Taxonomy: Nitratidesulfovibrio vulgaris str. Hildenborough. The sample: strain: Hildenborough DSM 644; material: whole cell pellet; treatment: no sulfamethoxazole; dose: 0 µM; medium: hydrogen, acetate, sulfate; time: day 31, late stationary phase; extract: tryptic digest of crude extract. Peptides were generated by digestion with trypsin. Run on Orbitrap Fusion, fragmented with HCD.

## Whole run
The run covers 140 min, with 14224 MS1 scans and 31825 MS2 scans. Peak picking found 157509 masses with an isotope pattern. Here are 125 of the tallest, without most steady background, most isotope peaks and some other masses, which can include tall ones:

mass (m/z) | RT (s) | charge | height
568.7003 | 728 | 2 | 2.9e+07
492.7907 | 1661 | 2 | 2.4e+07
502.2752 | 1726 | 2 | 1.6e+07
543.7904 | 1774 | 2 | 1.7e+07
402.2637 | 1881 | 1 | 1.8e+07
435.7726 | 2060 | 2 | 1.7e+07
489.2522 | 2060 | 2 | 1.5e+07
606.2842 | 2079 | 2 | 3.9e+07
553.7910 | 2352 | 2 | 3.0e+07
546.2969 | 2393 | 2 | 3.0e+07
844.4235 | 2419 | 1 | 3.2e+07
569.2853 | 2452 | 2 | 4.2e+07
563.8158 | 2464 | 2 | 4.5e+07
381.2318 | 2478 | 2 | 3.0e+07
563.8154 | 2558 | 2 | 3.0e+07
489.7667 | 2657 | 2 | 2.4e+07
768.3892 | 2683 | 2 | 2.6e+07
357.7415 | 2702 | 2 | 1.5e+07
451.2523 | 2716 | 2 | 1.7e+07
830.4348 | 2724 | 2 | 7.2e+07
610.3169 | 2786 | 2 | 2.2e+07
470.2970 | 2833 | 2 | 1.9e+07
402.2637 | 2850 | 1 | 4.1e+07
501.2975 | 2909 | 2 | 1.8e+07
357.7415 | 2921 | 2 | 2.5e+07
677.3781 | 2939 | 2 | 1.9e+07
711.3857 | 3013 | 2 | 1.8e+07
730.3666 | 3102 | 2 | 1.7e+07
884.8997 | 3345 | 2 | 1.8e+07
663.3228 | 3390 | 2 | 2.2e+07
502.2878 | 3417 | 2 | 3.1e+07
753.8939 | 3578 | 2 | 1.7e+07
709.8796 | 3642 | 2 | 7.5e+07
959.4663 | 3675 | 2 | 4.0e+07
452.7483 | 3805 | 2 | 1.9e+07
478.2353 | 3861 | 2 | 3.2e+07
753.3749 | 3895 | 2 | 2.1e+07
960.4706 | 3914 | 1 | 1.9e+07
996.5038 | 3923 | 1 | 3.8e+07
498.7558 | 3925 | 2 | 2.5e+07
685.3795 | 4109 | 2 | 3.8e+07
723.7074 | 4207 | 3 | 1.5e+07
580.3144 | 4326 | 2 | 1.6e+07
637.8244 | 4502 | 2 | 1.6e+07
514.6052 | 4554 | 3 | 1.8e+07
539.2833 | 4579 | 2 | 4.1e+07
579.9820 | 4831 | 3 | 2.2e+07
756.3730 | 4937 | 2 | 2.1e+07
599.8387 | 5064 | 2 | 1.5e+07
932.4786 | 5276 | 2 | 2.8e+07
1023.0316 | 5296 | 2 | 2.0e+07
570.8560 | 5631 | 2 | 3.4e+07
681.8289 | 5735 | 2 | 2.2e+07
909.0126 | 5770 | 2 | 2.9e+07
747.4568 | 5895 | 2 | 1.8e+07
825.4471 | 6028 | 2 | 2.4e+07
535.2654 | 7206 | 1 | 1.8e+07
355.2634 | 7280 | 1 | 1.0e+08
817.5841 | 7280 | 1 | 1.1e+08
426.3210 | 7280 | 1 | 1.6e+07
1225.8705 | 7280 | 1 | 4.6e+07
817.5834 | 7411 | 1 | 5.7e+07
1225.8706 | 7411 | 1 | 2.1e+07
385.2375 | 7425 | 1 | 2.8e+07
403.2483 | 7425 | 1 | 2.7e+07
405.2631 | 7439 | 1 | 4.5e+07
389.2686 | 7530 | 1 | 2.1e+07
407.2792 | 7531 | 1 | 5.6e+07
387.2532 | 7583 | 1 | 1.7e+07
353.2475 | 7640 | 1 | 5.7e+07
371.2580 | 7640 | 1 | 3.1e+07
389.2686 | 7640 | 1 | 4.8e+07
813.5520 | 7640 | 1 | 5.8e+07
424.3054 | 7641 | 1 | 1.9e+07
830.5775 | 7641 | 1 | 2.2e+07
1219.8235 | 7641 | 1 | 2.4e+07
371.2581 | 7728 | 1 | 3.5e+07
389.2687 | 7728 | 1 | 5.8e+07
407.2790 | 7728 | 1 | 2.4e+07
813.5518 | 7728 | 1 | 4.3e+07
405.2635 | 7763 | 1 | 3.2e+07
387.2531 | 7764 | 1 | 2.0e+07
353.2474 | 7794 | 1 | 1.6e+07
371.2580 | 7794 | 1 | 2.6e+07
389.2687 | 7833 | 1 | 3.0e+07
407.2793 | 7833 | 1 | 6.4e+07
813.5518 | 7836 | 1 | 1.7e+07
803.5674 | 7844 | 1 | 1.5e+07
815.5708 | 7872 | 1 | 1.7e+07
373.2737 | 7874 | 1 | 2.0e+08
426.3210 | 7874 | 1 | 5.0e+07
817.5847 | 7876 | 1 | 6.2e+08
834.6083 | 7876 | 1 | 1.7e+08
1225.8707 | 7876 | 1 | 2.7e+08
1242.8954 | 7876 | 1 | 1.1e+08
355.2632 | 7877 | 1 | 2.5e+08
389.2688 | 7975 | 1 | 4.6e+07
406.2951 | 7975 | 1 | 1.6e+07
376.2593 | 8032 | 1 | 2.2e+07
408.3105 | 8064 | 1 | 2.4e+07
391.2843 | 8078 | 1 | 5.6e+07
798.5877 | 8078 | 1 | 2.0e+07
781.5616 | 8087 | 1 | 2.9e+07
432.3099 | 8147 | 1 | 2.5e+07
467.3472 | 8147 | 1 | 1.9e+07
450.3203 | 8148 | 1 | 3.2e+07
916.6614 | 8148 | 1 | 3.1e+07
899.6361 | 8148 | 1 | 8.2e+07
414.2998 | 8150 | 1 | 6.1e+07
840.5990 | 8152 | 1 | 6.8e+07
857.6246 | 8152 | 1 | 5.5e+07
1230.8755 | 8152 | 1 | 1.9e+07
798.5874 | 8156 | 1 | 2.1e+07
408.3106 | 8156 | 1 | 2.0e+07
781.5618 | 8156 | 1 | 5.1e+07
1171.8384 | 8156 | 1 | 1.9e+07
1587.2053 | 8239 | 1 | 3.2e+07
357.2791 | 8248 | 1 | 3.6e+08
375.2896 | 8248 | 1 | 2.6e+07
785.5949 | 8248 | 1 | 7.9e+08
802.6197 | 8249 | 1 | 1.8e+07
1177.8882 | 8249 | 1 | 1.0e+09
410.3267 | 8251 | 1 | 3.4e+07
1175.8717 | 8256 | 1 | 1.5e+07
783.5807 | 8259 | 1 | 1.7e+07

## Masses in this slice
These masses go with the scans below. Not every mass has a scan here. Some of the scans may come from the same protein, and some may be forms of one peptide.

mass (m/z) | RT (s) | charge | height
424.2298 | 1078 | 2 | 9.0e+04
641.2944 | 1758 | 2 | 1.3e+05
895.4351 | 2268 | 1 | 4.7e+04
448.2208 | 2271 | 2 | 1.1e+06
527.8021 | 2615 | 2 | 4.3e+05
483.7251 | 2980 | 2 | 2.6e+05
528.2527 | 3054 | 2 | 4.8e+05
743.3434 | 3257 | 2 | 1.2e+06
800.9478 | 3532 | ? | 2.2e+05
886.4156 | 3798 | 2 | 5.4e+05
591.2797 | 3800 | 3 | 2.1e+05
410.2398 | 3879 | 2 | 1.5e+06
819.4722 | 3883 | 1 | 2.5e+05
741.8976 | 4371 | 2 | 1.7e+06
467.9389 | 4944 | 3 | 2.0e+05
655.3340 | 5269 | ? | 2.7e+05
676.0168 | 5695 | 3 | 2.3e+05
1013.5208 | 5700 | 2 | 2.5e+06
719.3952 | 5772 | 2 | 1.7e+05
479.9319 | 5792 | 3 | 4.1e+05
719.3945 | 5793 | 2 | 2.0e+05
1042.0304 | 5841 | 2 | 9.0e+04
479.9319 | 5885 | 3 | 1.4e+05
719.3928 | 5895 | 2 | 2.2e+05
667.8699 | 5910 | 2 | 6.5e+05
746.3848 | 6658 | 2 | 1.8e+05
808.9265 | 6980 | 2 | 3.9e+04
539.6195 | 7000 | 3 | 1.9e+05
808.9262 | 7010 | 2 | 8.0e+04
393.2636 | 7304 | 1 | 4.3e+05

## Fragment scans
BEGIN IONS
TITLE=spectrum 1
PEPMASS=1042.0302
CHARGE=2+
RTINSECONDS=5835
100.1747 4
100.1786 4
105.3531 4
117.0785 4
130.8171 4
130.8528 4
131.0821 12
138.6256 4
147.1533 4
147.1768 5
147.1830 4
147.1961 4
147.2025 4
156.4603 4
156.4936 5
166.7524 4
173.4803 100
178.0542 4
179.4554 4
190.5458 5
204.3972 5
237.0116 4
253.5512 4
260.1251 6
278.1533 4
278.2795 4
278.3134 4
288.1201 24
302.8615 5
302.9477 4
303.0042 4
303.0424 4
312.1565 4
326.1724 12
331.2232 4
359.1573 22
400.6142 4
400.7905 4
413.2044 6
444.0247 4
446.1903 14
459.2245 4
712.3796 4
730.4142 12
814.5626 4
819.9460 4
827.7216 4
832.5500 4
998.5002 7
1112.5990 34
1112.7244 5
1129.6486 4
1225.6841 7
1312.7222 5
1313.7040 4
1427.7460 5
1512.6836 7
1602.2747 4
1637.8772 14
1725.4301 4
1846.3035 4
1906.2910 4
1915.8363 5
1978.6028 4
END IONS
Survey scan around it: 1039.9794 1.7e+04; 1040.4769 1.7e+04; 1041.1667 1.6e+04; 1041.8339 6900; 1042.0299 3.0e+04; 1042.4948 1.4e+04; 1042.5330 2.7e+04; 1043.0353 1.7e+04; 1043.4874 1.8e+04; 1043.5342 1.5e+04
Fragment ions:
ion	m/z
y6	730.4142
y10	1112.5990
y11	1225.6841
y12	1312.7222
y13	1427.7460
y15	1637.8772
b2	288.1201
b3	359.1573
b4	446.1903
a1	131.0821
a2	260.1251
int PVD	312.1565
int PLD	326.1724
int SPLD	413.2044
Interpretation: (cam)-TEASPLDSLAPVDLALEER
ID confidence: 40%
Other possibilities: something unlisted [60%]

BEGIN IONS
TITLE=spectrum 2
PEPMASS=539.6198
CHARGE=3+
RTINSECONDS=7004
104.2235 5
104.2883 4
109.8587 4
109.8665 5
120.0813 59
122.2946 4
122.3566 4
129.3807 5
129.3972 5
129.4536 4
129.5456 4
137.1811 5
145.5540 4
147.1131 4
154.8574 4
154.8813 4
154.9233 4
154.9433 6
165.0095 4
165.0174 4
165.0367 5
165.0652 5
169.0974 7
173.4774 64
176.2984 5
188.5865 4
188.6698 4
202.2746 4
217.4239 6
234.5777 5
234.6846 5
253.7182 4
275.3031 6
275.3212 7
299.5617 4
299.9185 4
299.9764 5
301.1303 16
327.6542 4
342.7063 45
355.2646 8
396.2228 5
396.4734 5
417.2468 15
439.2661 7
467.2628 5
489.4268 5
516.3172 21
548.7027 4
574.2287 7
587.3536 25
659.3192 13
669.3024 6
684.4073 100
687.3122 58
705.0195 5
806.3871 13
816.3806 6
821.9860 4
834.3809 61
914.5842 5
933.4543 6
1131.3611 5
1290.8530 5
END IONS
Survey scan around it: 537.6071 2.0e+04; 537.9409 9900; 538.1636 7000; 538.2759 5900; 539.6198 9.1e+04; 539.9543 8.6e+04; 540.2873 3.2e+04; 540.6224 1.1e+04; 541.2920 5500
Fragment ions:
ion	m/z
y1	147.1131
y5	417.2468
y6	516.3172
y7	587.3536
y8	684.4073
y8^2+	342.7063
b2	301.1303
b5	574.2287
b6	687.3122
b7	834.3809
b8	933.4543
b6-H2O	669.3024
a6	659.3192
a7	806.3871
int PA	169.0974
int PAVGA	396.2228
int PAVGAA	467.2628
imm F	120.0813
Interpretation: HYTDGLFVPAVGAAAK
ID confidence: 99%
Other possibilities: none

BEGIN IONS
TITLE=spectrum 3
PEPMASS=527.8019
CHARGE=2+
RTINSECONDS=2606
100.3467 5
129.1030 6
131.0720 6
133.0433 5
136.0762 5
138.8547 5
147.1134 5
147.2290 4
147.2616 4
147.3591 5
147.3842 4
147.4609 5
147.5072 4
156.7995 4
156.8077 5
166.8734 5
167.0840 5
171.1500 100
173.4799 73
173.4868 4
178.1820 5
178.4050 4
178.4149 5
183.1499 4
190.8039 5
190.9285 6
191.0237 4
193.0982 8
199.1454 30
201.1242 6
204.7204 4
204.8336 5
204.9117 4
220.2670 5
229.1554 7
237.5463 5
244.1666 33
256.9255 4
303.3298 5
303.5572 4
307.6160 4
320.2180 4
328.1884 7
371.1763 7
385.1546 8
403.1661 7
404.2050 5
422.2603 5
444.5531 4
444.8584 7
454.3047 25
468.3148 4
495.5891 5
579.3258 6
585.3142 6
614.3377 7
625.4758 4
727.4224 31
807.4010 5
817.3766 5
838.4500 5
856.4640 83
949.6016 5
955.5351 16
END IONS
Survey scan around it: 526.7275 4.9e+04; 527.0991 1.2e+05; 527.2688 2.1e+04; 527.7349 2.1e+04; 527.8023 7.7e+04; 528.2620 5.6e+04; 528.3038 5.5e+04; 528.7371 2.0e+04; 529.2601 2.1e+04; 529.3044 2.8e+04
Fragment ions:
ion	m/z
y1	147.1134
y2	244.1666
y4	454.3047
y5	614.3377
y6	727.4224
y7	856.4640
y8	955.5351
b2	199.1454
b3	328.1884
y1-H2O	129.1030
y7-H2O	838.4500
a2	171.1500
int LC(cam)P	371.1763
int ELC(cam)-H2O	385.1546
int ELC(cam)	403.1661
imm C(cam)	133.0433
Interpretation: VVELC(cam)PIPK
ID confidence: 99%
Other possibilities: none

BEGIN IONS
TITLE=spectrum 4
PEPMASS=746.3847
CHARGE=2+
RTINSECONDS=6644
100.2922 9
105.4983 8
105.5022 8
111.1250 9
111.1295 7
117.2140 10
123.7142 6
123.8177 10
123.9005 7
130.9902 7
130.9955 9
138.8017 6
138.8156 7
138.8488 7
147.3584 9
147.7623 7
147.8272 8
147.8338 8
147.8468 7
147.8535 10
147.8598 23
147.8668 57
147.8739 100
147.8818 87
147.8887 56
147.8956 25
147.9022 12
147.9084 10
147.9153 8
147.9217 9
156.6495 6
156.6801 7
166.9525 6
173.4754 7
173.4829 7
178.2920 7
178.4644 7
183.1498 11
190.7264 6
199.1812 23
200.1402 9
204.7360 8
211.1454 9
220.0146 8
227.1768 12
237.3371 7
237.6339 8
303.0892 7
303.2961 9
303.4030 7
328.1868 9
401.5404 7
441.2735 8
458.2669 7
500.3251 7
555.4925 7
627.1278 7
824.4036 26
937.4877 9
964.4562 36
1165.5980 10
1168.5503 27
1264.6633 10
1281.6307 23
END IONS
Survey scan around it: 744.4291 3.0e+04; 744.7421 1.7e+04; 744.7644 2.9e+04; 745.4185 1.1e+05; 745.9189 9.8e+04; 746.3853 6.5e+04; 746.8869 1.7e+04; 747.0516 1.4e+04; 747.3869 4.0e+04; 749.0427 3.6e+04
Fragment ions:
ion	m/z
y7	964.4562
y9	1168.5503
y10	1281.6307
b2	211.1454
a2	183.1498
Interpretation: LPLGFPDEWVYR
ID confidence: 90%
Other possibilities: none

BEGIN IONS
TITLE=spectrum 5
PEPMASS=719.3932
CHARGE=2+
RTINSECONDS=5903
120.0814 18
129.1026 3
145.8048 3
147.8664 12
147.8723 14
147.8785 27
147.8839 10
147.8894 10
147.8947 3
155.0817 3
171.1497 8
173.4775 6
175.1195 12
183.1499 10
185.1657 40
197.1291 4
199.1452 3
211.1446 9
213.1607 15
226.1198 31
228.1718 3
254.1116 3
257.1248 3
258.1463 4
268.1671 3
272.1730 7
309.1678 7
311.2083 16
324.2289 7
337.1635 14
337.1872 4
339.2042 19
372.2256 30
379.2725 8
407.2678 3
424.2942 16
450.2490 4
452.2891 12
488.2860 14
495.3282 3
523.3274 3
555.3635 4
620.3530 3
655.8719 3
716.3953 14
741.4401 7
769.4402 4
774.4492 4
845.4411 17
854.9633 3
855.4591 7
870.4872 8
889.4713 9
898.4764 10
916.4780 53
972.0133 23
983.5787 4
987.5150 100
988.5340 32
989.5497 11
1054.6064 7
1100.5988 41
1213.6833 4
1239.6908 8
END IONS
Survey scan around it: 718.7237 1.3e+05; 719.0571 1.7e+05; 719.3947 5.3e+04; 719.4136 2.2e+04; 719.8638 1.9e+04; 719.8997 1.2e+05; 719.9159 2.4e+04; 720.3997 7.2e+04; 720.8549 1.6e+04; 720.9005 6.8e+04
Fragment ions:
ion	m/z
y1	175.1195
y8	774.4492
y9	889.4713
y10	988.5340
b4	337.1635
b5	450.2490
a4	309.1678
Interpretation: AGAHIVDTAIGASVR
ID confidence: 90%
Other possibilities: none

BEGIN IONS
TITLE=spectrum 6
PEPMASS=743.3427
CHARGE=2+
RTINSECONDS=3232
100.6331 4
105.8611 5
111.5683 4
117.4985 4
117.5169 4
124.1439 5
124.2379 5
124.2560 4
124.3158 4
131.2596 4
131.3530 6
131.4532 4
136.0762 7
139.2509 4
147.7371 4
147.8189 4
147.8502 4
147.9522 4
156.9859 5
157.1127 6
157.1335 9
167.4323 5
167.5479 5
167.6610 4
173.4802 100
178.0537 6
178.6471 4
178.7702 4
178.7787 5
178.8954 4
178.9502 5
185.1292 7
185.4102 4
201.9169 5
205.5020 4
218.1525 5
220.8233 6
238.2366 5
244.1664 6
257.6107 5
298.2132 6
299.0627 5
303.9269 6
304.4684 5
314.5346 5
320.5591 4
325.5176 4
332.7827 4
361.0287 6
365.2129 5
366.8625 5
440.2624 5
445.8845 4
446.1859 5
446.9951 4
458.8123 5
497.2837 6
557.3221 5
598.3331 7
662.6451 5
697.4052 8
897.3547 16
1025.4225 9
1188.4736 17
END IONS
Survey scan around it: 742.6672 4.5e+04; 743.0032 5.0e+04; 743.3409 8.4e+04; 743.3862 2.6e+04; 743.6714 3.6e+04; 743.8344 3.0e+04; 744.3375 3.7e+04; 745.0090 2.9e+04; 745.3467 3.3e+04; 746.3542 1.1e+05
Fragment ions:
ion	m/z
y7	897.3547
y8	1025.4225
y9	1188.4736
b2	185.1292
b3	298.2132
a2	157.1335
imm Y	136.0762
Interpretation: LAIYQDC(cam)NDAFR
ID confidence: 90%
Other possibilities: none

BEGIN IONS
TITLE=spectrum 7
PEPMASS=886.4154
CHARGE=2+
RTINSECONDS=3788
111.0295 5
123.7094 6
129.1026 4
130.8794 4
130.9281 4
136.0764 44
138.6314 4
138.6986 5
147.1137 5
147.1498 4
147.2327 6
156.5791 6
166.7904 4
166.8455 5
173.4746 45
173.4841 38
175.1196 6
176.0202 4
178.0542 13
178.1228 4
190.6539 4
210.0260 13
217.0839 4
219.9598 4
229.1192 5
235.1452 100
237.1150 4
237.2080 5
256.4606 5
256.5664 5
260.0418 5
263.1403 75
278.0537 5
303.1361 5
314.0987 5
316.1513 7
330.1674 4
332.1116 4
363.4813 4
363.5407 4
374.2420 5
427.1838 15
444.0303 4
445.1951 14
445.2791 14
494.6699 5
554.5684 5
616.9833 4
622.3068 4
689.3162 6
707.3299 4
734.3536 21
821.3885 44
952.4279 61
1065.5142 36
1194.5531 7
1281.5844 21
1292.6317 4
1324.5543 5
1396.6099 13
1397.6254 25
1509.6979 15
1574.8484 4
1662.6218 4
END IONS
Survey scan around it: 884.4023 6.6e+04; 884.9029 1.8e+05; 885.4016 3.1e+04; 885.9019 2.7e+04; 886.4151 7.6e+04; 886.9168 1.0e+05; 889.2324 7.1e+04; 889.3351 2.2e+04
Fragment ions:
ion	m/z
y1	147.1137
y3	374.2420
y4	445.2791
y6	734.3536
y7	821.3885
y8	952.4279
y9	1065.5142
y10	1194.5531
y11	1281.5844
y12	1396.6099
y13	1509.6979
b2	263.1403
b6	707.3299
y1-H2O	129.1026
b6-H2O	689.3162
a2	235.1452
int SE	217.0839
int LD	229.1192
int DSE-H2O	314.0987
int LDS	316.1513
int SEI	330.1674
int DSE	332.1116
int LDSE	445.1951
imm Y	136.0764
Interpretation: YVLDSEIMSC(cam)EAQVK
ID confidence: 99%
Other possibilities: none

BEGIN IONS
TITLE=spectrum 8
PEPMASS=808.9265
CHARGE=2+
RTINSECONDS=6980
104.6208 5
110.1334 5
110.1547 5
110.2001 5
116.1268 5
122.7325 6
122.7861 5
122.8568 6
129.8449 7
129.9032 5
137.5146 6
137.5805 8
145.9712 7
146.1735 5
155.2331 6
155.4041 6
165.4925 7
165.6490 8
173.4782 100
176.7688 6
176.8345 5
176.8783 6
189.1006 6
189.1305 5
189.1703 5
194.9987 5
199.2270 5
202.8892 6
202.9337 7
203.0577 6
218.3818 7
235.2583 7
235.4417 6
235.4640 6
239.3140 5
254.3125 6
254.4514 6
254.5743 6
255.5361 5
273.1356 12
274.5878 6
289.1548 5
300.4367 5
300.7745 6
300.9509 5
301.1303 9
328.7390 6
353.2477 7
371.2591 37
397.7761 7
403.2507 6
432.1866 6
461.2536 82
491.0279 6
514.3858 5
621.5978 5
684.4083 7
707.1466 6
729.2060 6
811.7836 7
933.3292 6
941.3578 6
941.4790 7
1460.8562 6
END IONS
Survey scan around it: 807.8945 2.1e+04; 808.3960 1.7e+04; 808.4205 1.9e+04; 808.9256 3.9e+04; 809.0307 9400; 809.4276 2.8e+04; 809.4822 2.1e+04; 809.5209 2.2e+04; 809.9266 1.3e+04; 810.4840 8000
Fragment ions:
ion	m/z
y8	684.4083
b2	301.1303
a2	273.1356
Interpretation: HYTDGLFVPAVGAAAK
ID confidence: 60%
Other possibilities: something unlisted [40%]

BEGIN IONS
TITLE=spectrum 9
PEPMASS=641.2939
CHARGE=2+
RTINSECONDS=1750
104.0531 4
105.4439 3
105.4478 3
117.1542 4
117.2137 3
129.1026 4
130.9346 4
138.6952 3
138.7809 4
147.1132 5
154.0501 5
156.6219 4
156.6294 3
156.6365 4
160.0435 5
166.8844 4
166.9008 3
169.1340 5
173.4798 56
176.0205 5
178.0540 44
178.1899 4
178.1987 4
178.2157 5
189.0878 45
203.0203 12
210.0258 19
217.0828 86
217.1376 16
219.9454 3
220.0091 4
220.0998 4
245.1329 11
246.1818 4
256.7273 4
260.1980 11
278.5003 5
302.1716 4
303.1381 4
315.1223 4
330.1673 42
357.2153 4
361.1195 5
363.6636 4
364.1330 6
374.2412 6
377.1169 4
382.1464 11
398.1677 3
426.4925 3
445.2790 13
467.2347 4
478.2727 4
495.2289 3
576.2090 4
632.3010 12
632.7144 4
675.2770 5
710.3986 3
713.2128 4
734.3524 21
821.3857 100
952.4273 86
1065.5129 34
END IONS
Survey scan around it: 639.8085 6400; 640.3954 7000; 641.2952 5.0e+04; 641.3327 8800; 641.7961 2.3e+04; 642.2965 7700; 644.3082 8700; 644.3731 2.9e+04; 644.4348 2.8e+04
Against scan 7, the neutral mass is about 490.24 Da lighter. Shared peaks include scan 7's y1, y3, y4, y6, y7, y8 and y9. Moved by the same mass: that scan's b6 to 217.0828 (b2 here).
Fragment ions:
ion	m/z
y1	147.1132
y2	246.1818
y3	374.2412
y4	445.2790
y6	734.3524
y7	821.3857
y8	952.4273
y9	1065.5129
b2	217.0828
b3	330.1673
y1-H2O	129.1026
y3-NH3	357.2153
a2	189.0878
a3	302.1716
int IM-CO	217.1376
int IM	245.1329
int C(cam)EA	361.1195
int SC(cam)E	377.1169
imm M	104.0531
Interpretation: SEIMSC(cam)EAQVK
ID confidence: 99%
Other possibilities: none

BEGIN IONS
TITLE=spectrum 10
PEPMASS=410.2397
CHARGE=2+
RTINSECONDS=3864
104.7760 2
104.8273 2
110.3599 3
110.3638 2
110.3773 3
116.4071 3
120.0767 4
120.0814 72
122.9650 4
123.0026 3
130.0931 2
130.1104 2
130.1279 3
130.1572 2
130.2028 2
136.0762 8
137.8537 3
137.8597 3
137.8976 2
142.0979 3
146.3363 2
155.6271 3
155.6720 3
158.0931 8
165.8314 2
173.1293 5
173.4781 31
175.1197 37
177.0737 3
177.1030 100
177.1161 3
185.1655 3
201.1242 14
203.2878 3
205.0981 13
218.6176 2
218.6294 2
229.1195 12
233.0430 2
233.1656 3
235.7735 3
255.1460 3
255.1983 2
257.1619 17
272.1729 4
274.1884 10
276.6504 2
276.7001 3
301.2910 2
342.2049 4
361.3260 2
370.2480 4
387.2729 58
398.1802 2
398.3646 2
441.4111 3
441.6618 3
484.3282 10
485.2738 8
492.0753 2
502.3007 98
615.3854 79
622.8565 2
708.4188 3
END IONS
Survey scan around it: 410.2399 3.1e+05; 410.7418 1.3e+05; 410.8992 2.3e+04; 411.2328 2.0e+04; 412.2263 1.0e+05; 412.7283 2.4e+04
Fragment ions:
ion	m/z
y1	175.1197
y2	274.1884
y3	387.2729
y4	502.3007
y5	615.3854
b2	205.0981
y1-NH3	158.0931
y2-NH3	257.1619
y3-NH3	370.2480
y4-NH3	485.2738
a2	177.1030
int ID-CO	201.1242
int ID	229.1195
int IDI	342.2049
imm F	120.0814
Interpretation: GFIDIVR
ID confidence: 99%
Other possibilities: none

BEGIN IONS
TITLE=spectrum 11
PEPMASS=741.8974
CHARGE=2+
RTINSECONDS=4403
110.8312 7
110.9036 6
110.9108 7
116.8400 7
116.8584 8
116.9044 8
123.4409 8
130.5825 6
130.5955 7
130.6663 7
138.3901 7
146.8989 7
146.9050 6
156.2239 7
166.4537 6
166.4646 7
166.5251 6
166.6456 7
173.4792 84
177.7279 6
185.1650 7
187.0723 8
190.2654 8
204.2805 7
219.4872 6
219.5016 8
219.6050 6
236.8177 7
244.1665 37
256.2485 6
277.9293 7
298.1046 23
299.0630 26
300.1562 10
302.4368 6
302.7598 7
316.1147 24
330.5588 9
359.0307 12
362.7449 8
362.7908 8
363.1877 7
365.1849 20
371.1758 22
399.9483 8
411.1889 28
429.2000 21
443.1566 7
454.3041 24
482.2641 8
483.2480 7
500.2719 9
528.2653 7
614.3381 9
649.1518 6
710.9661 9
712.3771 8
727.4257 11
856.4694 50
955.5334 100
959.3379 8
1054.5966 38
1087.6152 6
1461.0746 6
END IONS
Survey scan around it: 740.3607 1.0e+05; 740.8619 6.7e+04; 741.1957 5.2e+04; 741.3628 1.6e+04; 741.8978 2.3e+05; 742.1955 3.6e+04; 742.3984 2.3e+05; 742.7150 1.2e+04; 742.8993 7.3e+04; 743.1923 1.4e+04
Against scan 3, this peptide measures about 428.19 Da heavier. The peaks in common include scan 3's y2, y4, y5, y6, y7 and y8.
Fragment ions:
ion	m/z
y2	244.1665
y4	454.3041
y5	614.3381
y6	727.4257
y7	856.4694
y8	955.5334
y9	1054.5966
b2	187.0723
b3	316.1147
b4	429.2000
b5	528.2653
b3-H2O	298.1046
b4-H2O	411.1889
a5	500.2719
int GEL	300.1562
int LC(cam)P	371.1758
Interpretation: EGELVVELC(cam)PIPK
ID confidence: 99%
Other possibilities: none

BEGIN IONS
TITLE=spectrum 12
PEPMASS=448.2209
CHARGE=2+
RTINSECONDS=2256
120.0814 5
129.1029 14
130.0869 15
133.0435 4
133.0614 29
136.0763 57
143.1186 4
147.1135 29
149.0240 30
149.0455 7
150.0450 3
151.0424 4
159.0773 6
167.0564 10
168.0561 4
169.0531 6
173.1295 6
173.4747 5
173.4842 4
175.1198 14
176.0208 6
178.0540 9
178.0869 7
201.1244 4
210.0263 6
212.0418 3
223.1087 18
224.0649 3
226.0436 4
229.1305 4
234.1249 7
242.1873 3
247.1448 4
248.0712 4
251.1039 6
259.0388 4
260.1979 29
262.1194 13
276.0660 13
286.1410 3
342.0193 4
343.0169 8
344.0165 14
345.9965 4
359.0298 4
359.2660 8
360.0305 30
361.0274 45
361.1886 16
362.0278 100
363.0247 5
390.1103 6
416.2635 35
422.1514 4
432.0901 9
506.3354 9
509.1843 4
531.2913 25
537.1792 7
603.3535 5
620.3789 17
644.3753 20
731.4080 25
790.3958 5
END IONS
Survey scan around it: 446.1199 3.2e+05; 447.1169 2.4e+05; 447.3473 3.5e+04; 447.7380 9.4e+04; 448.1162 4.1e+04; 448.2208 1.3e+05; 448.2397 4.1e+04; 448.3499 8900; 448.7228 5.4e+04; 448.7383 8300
Fragment ions:
ion	m/z
y1	147.1135
y2	260.1979
y3	359.2660
y4	506.3354
y5	620.3789
b2	276.0660
b3	390.1103
b4	537.1792
y1-H2O	129.1029
y1-NH3	130.0869
y2-H2O	242.1873
y5-NH3	603.3535
a2	248.0712
a4	509.1843
imm F	120.0814
imm C(cam)	133.0435
Interpretation: DC(cam)NFVLK
ID confidence: 99%
Other possibilities: none
Probable second peptide in the scan: YSIDGIAR (2+), giving y1 175.1198, b2 251.1039, y4 416.2635, y5 531.2913, y6 644.3753, y7 731.4080

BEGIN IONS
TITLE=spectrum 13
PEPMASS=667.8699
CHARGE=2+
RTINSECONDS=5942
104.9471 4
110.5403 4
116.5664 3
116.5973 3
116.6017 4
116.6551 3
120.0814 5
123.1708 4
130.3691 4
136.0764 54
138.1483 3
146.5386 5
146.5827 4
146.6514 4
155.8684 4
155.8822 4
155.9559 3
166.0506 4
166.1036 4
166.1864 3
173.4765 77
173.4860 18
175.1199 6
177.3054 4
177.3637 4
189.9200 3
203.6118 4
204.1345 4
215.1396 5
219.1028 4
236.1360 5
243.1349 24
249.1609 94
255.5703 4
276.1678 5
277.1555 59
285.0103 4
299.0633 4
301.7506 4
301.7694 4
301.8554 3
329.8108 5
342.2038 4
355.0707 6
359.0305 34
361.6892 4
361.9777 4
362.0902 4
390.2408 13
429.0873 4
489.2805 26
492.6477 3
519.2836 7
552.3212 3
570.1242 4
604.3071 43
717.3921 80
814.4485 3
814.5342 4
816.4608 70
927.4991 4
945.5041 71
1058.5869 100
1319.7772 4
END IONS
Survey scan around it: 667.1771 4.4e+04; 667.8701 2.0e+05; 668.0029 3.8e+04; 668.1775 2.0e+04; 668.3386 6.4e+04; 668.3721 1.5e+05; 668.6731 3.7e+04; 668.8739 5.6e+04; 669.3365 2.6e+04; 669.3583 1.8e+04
Fragment ions:
ion	m/z
y1	175.1199
y2	276.1678
y4	489.2805
y5	604.3071
y6	717.3921
y7	816.4608
y8	945.5041
y9	1058.5869
b2	277.1555
b3	390.2408
b4	519.2836
y8-H2O	927.4991
a2	249.1609
int LE-CO	215.1396
int LE	243.1349
int LEV	342.2038
imm Y	136.0764
Interpretation: YLLEVLDNVTR
ID confidence: 99%
Other possibilities: none

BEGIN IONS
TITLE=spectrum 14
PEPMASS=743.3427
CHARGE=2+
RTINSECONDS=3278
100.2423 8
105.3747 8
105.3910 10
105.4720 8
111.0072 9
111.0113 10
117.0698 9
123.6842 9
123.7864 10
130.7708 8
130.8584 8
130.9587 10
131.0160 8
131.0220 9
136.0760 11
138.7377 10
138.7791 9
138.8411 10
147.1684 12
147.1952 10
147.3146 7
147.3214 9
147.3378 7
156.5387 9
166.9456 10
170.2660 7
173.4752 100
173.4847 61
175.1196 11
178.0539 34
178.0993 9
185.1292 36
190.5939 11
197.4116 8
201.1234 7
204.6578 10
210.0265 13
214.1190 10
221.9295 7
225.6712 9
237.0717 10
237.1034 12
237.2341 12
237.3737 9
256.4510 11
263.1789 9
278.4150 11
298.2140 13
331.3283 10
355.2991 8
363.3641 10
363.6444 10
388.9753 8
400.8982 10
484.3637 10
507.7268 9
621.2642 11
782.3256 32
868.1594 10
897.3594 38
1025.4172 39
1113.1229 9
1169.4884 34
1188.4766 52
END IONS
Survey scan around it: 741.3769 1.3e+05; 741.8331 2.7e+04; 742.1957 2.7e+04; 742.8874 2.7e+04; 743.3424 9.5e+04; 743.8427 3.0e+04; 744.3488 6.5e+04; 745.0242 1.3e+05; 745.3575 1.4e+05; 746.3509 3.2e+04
The same precursor as scan 6. Shared peaks include scan 6's b2, b3, y7, y8 and y9.
Fragment ions:
ion	m/z
y1	175.1196
y6	782.3256
y7	897.3594
y8	1025.4172
y9	1188.4766
b2	185.1292
b3	298.2140
imm Y	136.0760
Interpretation: LAIYQDC(cam)NDAFR
ID confidence: 99%
Other possibilities: none

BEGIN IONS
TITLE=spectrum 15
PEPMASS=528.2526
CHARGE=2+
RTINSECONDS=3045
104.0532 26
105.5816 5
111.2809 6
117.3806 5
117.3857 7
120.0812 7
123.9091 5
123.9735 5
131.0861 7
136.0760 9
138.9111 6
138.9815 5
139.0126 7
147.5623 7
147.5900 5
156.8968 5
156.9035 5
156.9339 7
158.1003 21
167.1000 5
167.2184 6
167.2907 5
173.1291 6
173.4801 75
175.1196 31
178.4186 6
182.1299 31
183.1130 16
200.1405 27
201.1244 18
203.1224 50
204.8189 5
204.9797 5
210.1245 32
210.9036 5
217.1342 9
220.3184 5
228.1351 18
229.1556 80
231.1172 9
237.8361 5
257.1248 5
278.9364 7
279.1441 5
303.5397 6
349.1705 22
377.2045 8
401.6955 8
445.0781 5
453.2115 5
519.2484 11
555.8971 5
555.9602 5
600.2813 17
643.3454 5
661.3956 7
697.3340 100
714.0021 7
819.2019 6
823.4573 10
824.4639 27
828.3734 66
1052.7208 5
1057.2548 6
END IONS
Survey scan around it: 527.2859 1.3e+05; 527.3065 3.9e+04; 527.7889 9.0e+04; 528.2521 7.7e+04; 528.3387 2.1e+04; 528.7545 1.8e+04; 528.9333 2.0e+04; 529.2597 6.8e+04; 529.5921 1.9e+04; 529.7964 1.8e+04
Fragment ions:
ion	m/z
y1	175.1196
y3	453.2115
y4	600.2813
y5	697.3340
y5^2+	349.1705
y6	828.3734
b2	228.1351
b2-H2O	210.1245
a2	200.1405
precursor-H2O^2+	519.2484
imm M	104.0532
imm F	120.0812
imm Y	136.0760
Interpretation: QVMPFYDR
ID confidence: 99%
Other possibilities: none

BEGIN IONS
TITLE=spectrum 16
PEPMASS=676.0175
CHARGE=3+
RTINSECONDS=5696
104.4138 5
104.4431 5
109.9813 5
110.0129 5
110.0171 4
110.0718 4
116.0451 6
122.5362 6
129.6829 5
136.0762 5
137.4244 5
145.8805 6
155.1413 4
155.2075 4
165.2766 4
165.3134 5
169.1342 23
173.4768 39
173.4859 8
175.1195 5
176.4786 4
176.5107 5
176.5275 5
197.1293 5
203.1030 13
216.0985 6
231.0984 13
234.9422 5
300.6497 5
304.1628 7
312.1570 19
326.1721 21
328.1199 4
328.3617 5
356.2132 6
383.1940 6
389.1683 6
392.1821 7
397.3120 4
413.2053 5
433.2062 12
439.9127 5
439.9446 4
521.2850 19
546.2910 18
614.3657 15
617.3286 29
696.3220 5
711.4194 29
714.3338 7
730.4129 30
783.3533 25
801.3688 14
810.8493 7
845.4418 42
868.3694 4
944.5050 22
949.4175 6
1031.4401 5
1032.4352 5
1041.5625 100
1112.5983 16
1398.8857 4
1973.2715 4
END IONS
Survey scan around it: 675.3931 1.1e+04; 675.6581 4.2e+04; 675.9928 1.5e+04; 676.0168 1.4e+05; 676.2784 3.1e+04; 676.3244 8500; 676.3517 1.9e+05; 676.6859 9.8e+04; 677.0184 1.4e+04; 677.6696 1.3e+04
Fragment ions:
ion	m/z
y1	175.1195
y2	304.1628
y3	433.2062
y4	546.2910
y5	617.3286
y6	730.4129
y7	845.4418
y8	944.5050
y9	1041.5625
y9^2+	521.2850
y10	1112.5983
b2	231.0984
b4	389.1683
b7	714.3338
b8	801.3688
b7-H2O	696.3220
b8-H2O	783.3533
a2	203.1030
int PV-CO	169.1342
int PV	197.1293
int PVD	312.1570
int PLD	326.1721
int APVD	383.1940
int SPLD	413.2053
Interpretation: TEASPLDSLAPVDLALEER
ID confidence: 99%
Other possibilities: none

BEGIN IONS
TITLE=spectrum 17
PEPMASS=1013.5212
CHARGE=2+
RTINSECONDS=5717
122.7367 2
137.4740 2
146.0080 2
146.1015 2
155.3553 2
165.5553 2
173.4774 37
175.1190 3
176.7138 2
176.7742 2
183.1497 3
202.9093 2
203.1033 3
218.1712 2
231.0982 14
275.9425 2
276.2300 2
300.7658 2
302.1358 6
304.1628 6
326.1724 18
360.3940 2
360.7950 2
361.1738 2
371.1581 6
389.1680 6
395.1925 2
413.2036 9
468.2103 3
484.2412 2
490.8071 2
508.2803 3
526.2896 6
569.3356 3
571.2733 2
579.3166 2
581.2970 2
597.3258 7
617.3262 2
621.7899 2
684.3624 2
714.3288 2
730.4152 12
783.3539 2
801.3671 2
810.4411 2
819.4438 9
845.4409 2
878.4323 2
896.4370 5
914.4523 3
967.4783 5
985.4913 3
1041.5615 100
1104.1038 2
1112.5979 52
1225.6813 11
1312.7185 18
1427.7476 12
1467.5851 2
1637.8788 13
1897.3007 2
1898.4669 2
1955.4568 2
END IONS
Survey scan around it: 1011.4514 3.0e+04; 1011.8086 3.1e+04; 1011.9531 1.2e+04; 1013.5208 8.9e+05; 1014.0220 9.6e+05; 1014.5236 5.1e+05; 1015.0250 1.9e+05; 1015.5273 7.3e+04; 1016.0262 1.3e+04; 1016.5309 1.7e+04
Same neutral mass as scan 16, at another charge and at about the same time. Shared peaks include that scan's b8, y1, y2, y5, y6, y7, y9 and y10.
Fragment ions:
ion	m/z
y1	175.1190
y2	304.1628
y5	617.3262
y6	730.4152
y7	845.4409
y9	1041.5615
y10	1112.5979
y11	1225.6813
y12	1312.7185
y13	1427.7476
y15	1637.8788
y15^2+	819.4438
b2	231.0982
b3	302.1358
b4	389.1680
b7	714.3288
b8	801.3671
b9	914.4523
b10	985.4913
y15-H2O^2+	810.4411
b4-H2O	371.1581
b5-H2O	468.2103
b6-H2O	581.2970
b8-H2O	783.3539
b9-H2O	896.4370
b10-H2O	967.4783
a2	203.1033
a4	361.1738
int PLD	326.1724
int SPLD	413.2036
int PLDSL	526.2896
int PLDSLA	597.3258
Interpretation: TEASPLDSLAPVDLALEER
ID confidence: 99%
Other possibilities: none

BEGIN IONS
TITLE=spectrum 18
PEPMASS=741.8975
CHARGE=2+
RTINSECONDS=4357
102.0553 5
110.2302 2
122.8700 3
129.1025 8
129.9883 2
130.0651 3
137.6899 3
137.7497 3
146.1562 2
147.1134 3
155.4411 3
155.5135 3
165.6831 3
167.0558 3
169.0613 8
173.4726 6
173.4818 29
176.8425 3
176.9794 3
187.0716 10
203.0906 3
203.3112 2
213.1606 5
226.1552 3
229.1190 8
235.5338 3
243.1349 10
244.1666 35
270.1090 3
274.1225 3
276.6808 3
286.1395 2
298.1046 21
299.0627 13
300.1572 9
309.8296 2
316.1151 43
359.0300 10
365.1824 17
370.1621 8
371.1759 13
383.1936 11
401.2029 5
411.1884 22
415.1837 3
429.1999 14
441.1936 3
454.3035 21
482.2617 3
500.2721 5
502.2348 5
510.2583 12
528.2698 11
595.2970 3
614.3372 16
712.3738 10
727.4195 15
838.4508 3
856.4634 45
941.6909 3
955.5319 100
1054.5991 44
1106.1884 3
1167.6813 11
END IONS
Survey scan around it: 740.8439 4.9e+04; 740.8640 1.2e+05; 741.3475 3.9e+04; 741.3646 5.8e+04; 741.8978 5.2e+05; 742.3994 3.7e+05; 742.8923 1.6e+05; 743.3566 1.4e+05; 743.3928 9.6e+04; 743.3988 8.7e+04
The same precursor as scan 11. Recurring here: that scan's b5, y2, y4, y5, y6, y7, y8 and y9.
Fragment ions:
ion	m/z
y1	147.1134
y2	244.1666
y4	454.3035
y5	614.3372
y6	727.4195
y7	856.4634
y8	955.5319
y9	1054.5991
y10	1167.6813
b2	187.0716
b3	316.1151
b4	429.1999
b5	528.2698
y1-H2O	129.1025
y2-H2O	226.1552
y7-H2O	838.4508
b2-H2O	169.0613
b3-H2O	298.1046
b4-H2O	411.1884
b5-H2O	510.2583
a1	102.0553
a4	401.2029
a5	500.2721
int LV	213.1606
int VE	229.1190
int EL	243.1349
int LC(cam)	274.1225
int GEL	300.1572
int LC(cam)P	371.1759
int VELC(cam)	502.2348
Interpretation: EGELVVELC(cam)PIPK
ID confidence: 99%
Other possibilities: none

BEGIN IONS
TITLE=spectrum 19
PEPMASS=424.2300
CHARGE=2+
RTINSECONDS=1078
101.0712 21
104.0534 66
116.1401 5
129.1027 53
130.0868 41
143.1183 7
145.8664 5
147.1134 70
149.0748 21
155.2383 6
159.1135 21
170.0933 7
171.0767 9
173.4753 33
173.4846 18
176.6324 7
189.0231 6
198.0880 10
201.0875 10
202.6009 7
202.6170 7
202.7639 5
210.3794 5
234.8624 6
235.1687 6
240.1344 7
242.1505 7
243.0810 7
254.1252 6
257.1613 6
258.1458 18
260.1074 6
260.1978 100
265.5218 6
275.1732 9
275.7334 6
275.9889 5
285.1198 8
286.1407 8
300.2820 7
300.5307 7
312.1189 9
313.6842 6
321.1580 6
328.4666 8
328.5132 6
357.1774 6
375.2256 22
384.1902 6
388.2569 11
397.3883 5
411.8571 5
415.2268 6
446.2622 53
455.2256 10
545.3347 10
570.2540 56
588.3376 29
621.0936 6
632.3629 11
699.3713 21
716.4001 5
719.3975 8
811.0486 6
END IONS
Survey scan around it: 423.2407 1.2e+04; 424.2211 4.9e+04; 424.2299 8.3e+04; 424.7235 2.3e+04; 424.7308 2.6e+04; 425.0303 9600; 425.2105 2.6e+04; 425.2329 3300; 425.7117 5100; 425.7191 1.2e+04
Fragment ions:
ion	m/z
y1	147.1134
y2	260.1978
y3	375.2256
y4	446.2622
y5	545.3347
y6	632.3629
y7	719.3975
y1-H2O	129.1027
y1-NH3	130.0868
b2-H2O	198.0880
b3-H2O	285.1198
b4-H2O	384.1902
b5-H2O	455.2256
b6-H2O	570.2540
a1	101.0712
precursor-H2O^2+	415.2268
int SVA-H2O	240.1344
int SVA	258.1458
int VAD	286.1407
Interpretation: QSSVADIK
ID confidence: 99%
Other possibilities: none

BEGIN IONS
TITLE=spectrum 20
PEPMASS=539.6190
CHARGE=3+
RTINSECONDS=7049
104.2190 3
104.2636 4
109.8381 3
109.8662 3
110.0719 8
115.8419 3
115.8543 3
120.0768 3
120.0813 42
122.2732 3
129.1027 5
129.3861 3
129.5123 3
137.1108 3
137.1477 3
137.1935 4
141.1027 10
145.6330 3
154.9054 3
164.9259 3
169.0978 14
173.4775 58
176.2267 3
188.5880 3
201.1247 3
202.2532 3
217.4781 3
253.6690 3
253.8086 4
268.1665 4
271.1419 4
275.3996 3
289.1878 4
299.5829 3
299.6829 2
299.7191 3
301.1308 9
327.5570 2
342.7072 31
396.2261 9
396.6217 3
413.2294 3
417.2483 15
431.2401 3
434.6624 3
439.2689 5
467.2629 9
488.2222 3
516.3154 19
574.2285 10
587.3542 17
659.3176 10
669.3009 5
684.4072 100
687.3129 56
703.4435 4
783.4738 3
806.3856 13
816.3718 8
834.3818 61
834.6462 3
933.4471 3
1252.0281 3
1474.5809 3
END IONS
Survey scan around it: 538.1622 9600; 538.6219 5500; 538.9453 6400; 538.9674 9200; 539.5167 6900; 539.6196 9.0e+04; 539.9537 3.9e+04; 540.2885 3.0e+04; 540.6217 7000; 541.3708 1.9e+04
The same precursor as scan 2. Shared peaks include that scan's b6, b7, b8, y5, y6, y7, y8 and y8^2+.
Fragment ions:
ion	m/z
y3	289.1878
y5	417.2483
y6	516.3154
y7	587.3542
y8	684.4072
y8^2+	342.7072
y9	783.4738
b2	301.1308
b5	574.2285
b6	687.3129
b7	834.3818
b8	933.4471
y1-H2O	129.1027
y2-NH3	201.1247
b6-H2O	669.3009
b7-H2O	816.3718
a6	659.3176
a7	806.3856
int PA-CO	141.1027
int PA	169.0978
int VPA	268.1665
int GAAA	271.1419
int PAVGA	396.2261
int PAVGAA	467.2629
imm H	110.0719
imm F	120.0813
Interpretation: HYTDGLFVPAVGAAAK
ID confidence: 99%
Other possibilities: none

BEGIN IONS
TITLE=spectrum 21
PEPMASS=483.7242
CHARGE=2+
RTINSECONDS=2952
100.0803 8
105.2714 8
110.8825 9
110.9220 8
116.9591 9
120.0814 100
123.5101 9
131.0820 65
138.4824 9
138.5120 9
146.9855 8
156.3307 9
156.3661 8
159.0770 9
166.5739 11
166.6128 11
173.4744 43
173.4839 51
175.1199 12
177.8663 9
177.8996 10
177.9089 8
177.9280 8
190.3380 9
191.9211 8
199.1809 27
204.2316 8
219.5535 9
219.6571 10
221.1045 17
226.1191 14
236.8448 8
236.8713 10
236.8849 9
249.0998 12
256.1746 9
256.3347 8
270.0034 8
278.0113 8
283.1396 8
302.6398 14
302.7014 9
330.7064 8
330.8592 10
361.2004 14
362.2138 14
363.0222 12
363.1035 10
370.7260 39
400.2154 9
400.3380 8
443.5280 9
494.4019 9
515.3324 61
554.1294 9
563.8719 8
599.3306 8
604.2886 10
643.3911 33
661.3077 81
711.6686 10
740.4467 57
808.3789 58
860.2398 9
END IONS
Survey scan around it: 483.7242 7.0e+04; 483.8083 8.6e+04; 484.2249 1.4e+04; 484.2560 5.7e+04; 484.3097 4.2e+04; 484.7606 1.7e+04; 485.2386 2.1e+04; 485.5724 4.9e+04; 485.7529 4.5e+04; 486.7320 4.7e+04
Fragment ions:
ion	m/z
y1	175.1199
y2	361.2004
y4	604.2886
y5	661.3077
y6	808.3789
b2	159.0770
a2	131.0820
imm F	120.0814
Interpretation: SAFGNEWR
ID confidence: 99%
Other possibilities: none

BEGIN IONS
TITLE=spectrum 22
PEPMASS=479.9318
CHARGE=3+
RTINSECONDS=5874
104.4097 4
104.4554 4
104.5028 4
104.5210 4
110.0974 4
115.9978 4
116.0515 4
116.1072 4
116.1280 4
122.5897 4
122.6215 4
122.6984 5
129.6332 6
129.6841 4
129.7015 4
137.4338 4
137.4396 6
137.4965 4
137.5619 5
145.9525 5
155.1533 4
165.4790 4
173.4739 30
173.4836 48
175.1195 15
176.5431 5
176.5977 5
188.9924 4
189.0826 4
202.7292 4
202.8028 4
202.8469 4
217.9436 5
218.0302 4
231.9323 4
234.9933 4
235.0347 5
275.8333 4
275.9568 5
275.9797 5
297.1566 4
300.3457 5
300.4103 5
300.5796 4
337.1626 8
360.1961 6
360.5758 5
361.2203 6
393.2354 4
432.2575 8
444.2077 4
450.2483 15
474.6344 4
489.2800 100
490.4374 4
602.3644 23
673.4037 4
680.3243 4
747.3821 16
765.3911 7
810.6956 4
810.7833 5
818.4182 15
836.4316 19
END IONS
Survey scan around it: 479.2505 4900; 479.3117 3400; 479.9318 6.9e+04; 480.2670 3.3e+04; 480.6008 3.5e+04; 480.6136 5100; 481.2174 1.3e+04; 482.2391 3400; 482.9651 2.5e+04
The same neutral mass as scan 5, at another charge and at about the same time. Shared peaks include that scan's b4, b5 and y1.
Fragment ions:
ion	m/z
y1	175.1195
y3	361.2203
y4	432.2575
y5	489.2800
y6	602.3644
y7	673.4037
b4	337.1626
b5	450.2483
b8	765.3911
b9	836.4316
b8-H2O	747.3821
b9-H2O	818.4182
Interpretation: AGAHIVDTAIGASVR
ID confidence: 99%
Other possibilities: none

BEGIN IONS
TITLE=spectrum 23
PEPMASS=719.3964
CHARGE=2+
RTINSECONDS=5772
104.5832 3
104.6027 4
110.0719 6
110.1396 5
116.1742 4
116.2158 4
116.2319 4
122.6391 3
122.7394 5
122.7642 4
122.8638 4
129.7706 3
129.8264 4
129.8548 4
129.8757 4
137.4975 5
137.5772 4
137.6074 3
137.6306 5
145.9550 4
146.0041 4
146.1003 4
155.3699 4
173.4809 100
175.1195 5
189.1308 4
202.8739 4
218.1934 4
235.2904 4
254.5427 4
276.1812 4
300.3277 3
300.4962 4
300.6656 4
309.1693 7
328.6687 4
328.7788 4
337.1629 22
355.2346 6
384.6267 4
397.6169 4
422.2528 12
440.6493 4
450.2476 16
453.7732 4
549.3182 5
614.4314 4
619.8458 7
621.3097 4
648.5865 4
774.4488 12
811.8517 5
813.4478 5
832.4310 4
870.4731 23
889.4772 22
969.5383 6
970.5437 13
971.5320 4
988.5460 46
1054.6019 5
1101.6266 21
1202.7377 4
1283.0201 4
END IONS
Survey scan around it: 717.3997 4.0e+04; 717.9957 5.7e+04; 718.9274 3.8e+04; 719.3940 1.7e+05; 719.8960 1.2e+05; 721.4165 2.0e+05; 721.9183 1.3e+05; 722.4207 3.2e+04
The same neutral mass as scan 22, in a different charge state, but 2 min earlier. Recurring here: scan 22's b4, b5 and y1.
Fragment ions:
ion	m/z
y1	175.1195
y8	774.4488
y9	889.4772
y10	988.5460
y11	1101.6266
y12^2+	619.8458
b4	337.1629
b5	450.2476
b6	549.3182
y10-H2O	970.5437
a4	309.1693
a5	422.2528
imm H	110.0719
Interpretation: AGAHIVDTAIGASVR
ID confidence: 90%
Other possibilities: none

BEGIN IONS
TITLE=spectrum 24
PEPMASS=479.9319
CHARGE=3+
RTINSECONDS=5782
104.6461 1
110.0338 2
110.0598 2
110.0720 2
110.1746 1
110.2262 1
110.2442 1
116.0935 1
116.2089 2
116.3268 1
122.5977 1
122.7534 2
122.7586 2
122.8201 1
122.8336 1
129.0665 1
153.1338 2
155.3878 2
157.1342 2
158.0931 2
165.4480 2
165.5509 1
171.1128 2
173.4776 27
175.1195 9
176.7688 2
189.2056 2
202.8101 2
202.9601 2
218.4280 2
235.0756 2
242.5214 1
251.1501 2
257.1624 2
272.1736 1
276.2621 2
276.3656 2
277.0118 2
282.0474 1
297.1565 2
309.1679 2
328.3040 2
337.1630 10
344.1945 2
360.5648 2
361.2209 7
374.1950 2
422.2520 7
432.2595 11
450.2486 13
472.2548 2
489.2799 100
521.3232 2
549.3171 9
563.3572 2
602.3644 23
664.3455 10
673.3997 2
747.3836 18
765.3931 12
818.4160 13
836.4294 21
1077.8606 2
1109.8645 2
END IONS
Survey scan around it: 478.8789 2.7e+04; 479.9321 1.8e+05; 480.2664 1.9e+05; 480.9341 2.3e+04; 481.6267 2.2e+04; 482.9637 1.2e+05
The same precursor as scan 22, but 2 min earlier. Recurring here: scan 22's b8, b9, y1, y3, y4, y5, y6 and y7.
Fragment ions:
ion	m/z
y1	175.1195
y3	361.2209
y4	432.2595
y5	489.2799
y6	602.3644
y7	673.3997
b2	129.0665
b4	337.1630
b5	450.2486
b6	549.3171
b7	664.3455
b8	765.3931
b9	836.4294
y1-NH3	158.0931
y2-NH3	257.1624
y3-NH3	344.1945
y5-NH3	472.2548
b8-H2O	747.3836
b8-H2O^2+	374.1950
b9-H2O	818.4160
a4	309.1679
a5	422.2520
a6	521.3232
int IG	171.1128
int HI	251.1501
imm H	110.0720
Interpretation: AGAHIVDTAIGASVR
ID confidence: 99%
Other possibilities: none

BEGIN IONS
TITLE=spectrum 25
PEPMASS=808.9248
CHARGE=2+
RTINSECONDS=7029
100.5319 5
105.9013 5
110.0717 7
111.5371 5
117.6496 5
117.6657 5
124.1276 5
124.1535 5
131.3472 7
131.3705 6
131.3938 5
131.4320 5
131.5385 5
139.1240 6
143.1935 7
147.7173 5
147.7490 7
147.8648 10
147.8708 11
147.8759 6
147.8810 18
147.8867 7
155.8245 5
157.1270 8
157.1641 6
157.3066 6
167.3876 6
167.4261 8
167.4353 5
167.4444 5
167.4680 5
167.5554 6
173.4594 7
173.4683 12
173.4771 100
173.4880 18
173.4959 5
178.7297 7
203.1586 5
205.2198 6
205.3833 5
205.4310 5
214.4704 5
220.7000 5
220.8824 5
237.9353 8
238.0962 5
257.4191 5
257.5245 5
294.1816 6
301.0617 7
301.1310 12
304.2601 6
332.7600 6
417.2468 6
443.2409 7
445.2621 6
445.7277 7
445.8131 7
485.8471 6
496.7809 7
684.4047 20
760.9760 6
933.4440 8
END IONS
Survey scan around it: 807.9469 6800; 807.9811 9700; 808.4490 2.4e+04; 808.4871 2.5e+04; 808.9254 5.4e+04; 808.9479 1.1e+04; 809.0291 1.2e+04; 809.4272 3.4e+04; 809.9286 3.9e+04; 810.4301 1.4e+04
Same neutral mass as scan 20, in a different charge state and at about the same time. The peaks in common include scan 20's b2, b8, y5 and y8.
Fragment ions:
ion	m/z
y5	417.2468
y8	684.4047
b2	301.1310
b8	933.4440
imm H	110.0717
Interpretation: HYTDGLFVPAVGAAAK
ID confidence: 60%
Other possibilities: something unlisted [40%]

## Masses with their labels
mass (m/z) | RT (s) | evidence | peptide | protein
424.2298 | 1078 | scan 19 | QSSVADIK | Pyruvate carboxylase (Q72B06)
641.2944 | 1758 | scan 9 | SEIMSC(cam)EAQVK | Pyruvate carboxylase (Q72B06)
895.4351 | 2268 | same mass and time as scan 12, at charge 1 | DC(cam)NFVLK | Pyruvate carboxylase (Q72B06)
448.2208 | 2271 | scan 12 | DC(cam)NFVLK | Pyruvate carboxylase (Q72B06)
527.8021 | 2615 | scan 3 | VVELC(cam)PIPK | Pyruvate carboxylase (Q72B06)
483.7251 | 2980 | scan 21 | SAFGNEWR | Pyruvate carboxylase (Q72B06)
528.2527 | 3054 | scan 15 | QVMPFYDR | Pyruvate carboxylase (Q72B06)
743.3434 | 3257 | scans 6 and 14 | LAIYQDC(cam)NDAFR | Pyruvate carboxylase (Q72B06)
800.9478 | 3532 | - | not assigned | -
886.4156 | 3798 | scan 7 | YVLDSEIMSC(cam)EAQVK | Pyruvate carboxylase (Q72B06)
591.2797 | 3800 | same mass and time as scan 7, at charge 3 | YVLDSEIMSC(cam)EAQVK | Pyruvate carboxylase (Q72B06)
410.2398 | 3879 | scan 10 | GFIDIVR | Pyruvate carboxylase (Q72B06)
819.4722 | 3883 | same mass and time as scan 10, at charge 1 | GFIDIVR | Pyruvate carboxylase (Q72B06)
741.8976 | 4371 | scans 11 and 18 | EGELVVELC(cam)PIPK | Pyruvate carboxylase (Q72B06)
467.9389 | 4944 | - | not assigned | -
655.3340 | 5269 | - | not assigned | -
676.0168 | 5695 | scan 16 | TEASPLDSLAPVDLALEER | Pyruvate carboxylase (Q72B06)
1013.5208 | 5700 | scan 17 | TEASPLDSLAPVDLALEER | Pyruvate carboxylase (Q72B06)
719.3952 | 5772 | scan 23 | AGAHIVDTAIGASVR | Pyruvate carboxylase (Q72B06)
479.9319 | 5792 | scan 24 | AGAHIVDTAIGASVR | Pyruvate carboxylase (Q72B06)
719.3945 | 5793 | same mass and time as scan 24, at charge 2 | AGAHIVDTAIGASVR | Pyruvate carboxylase (Q72B06)
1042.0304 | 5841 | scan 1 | (cam)-TEASPLDSLAPVDLALEER (only a guess) | Pyruvate carboxylase (Q72B06), if the peptide is right
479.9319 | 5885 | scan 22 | AGAHIVDTAIGASVR | Pyruvate carboxylase (Q72B06)
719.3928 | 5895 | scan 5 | AGAHIVDTAIGASVR | Pyruvate carboxylase (Q72B06)
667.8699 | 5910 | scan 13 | YLLEVLDNVTR | Pyruvate carboxylase (Q72B06)
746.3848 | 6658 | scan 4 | LPLGFPDEWVYR | Pyruvate carboxylase (Q72B06)
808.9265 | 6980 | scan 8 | HYTDGLFVPAVGAAAK (uncertain) | Pyruvate carboxylase (Q72B06), if the peptide is right
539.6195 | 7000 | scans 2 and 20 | HYTDGLFVPAVGAAAK | Pyruvate carboxylase (Q72B06)
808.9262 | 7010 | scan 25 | HYTDGLFVPAVGAAAK (uncertain) | Pyruvate carboxylase (Q72B06), if the peptide is right
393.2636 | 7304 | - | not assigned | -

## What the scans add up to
- Scans 2, 3, 4, 5, 6, 7, 9, 10, 11, 12, 13, 14, 15, 16, 17, 18, 19, 20, 21, 22, 23 and 24: 15 peptides of Pyruvate carboxylase (DVU_1834, Q72B06). These scans cover residues 747-777, 808-822, 909-919, 934-945, 955-974, 981-1006, 1085-1107 and 1185-1197 of its 1225 residues. Scans 1, 8 and 25 may belong here too.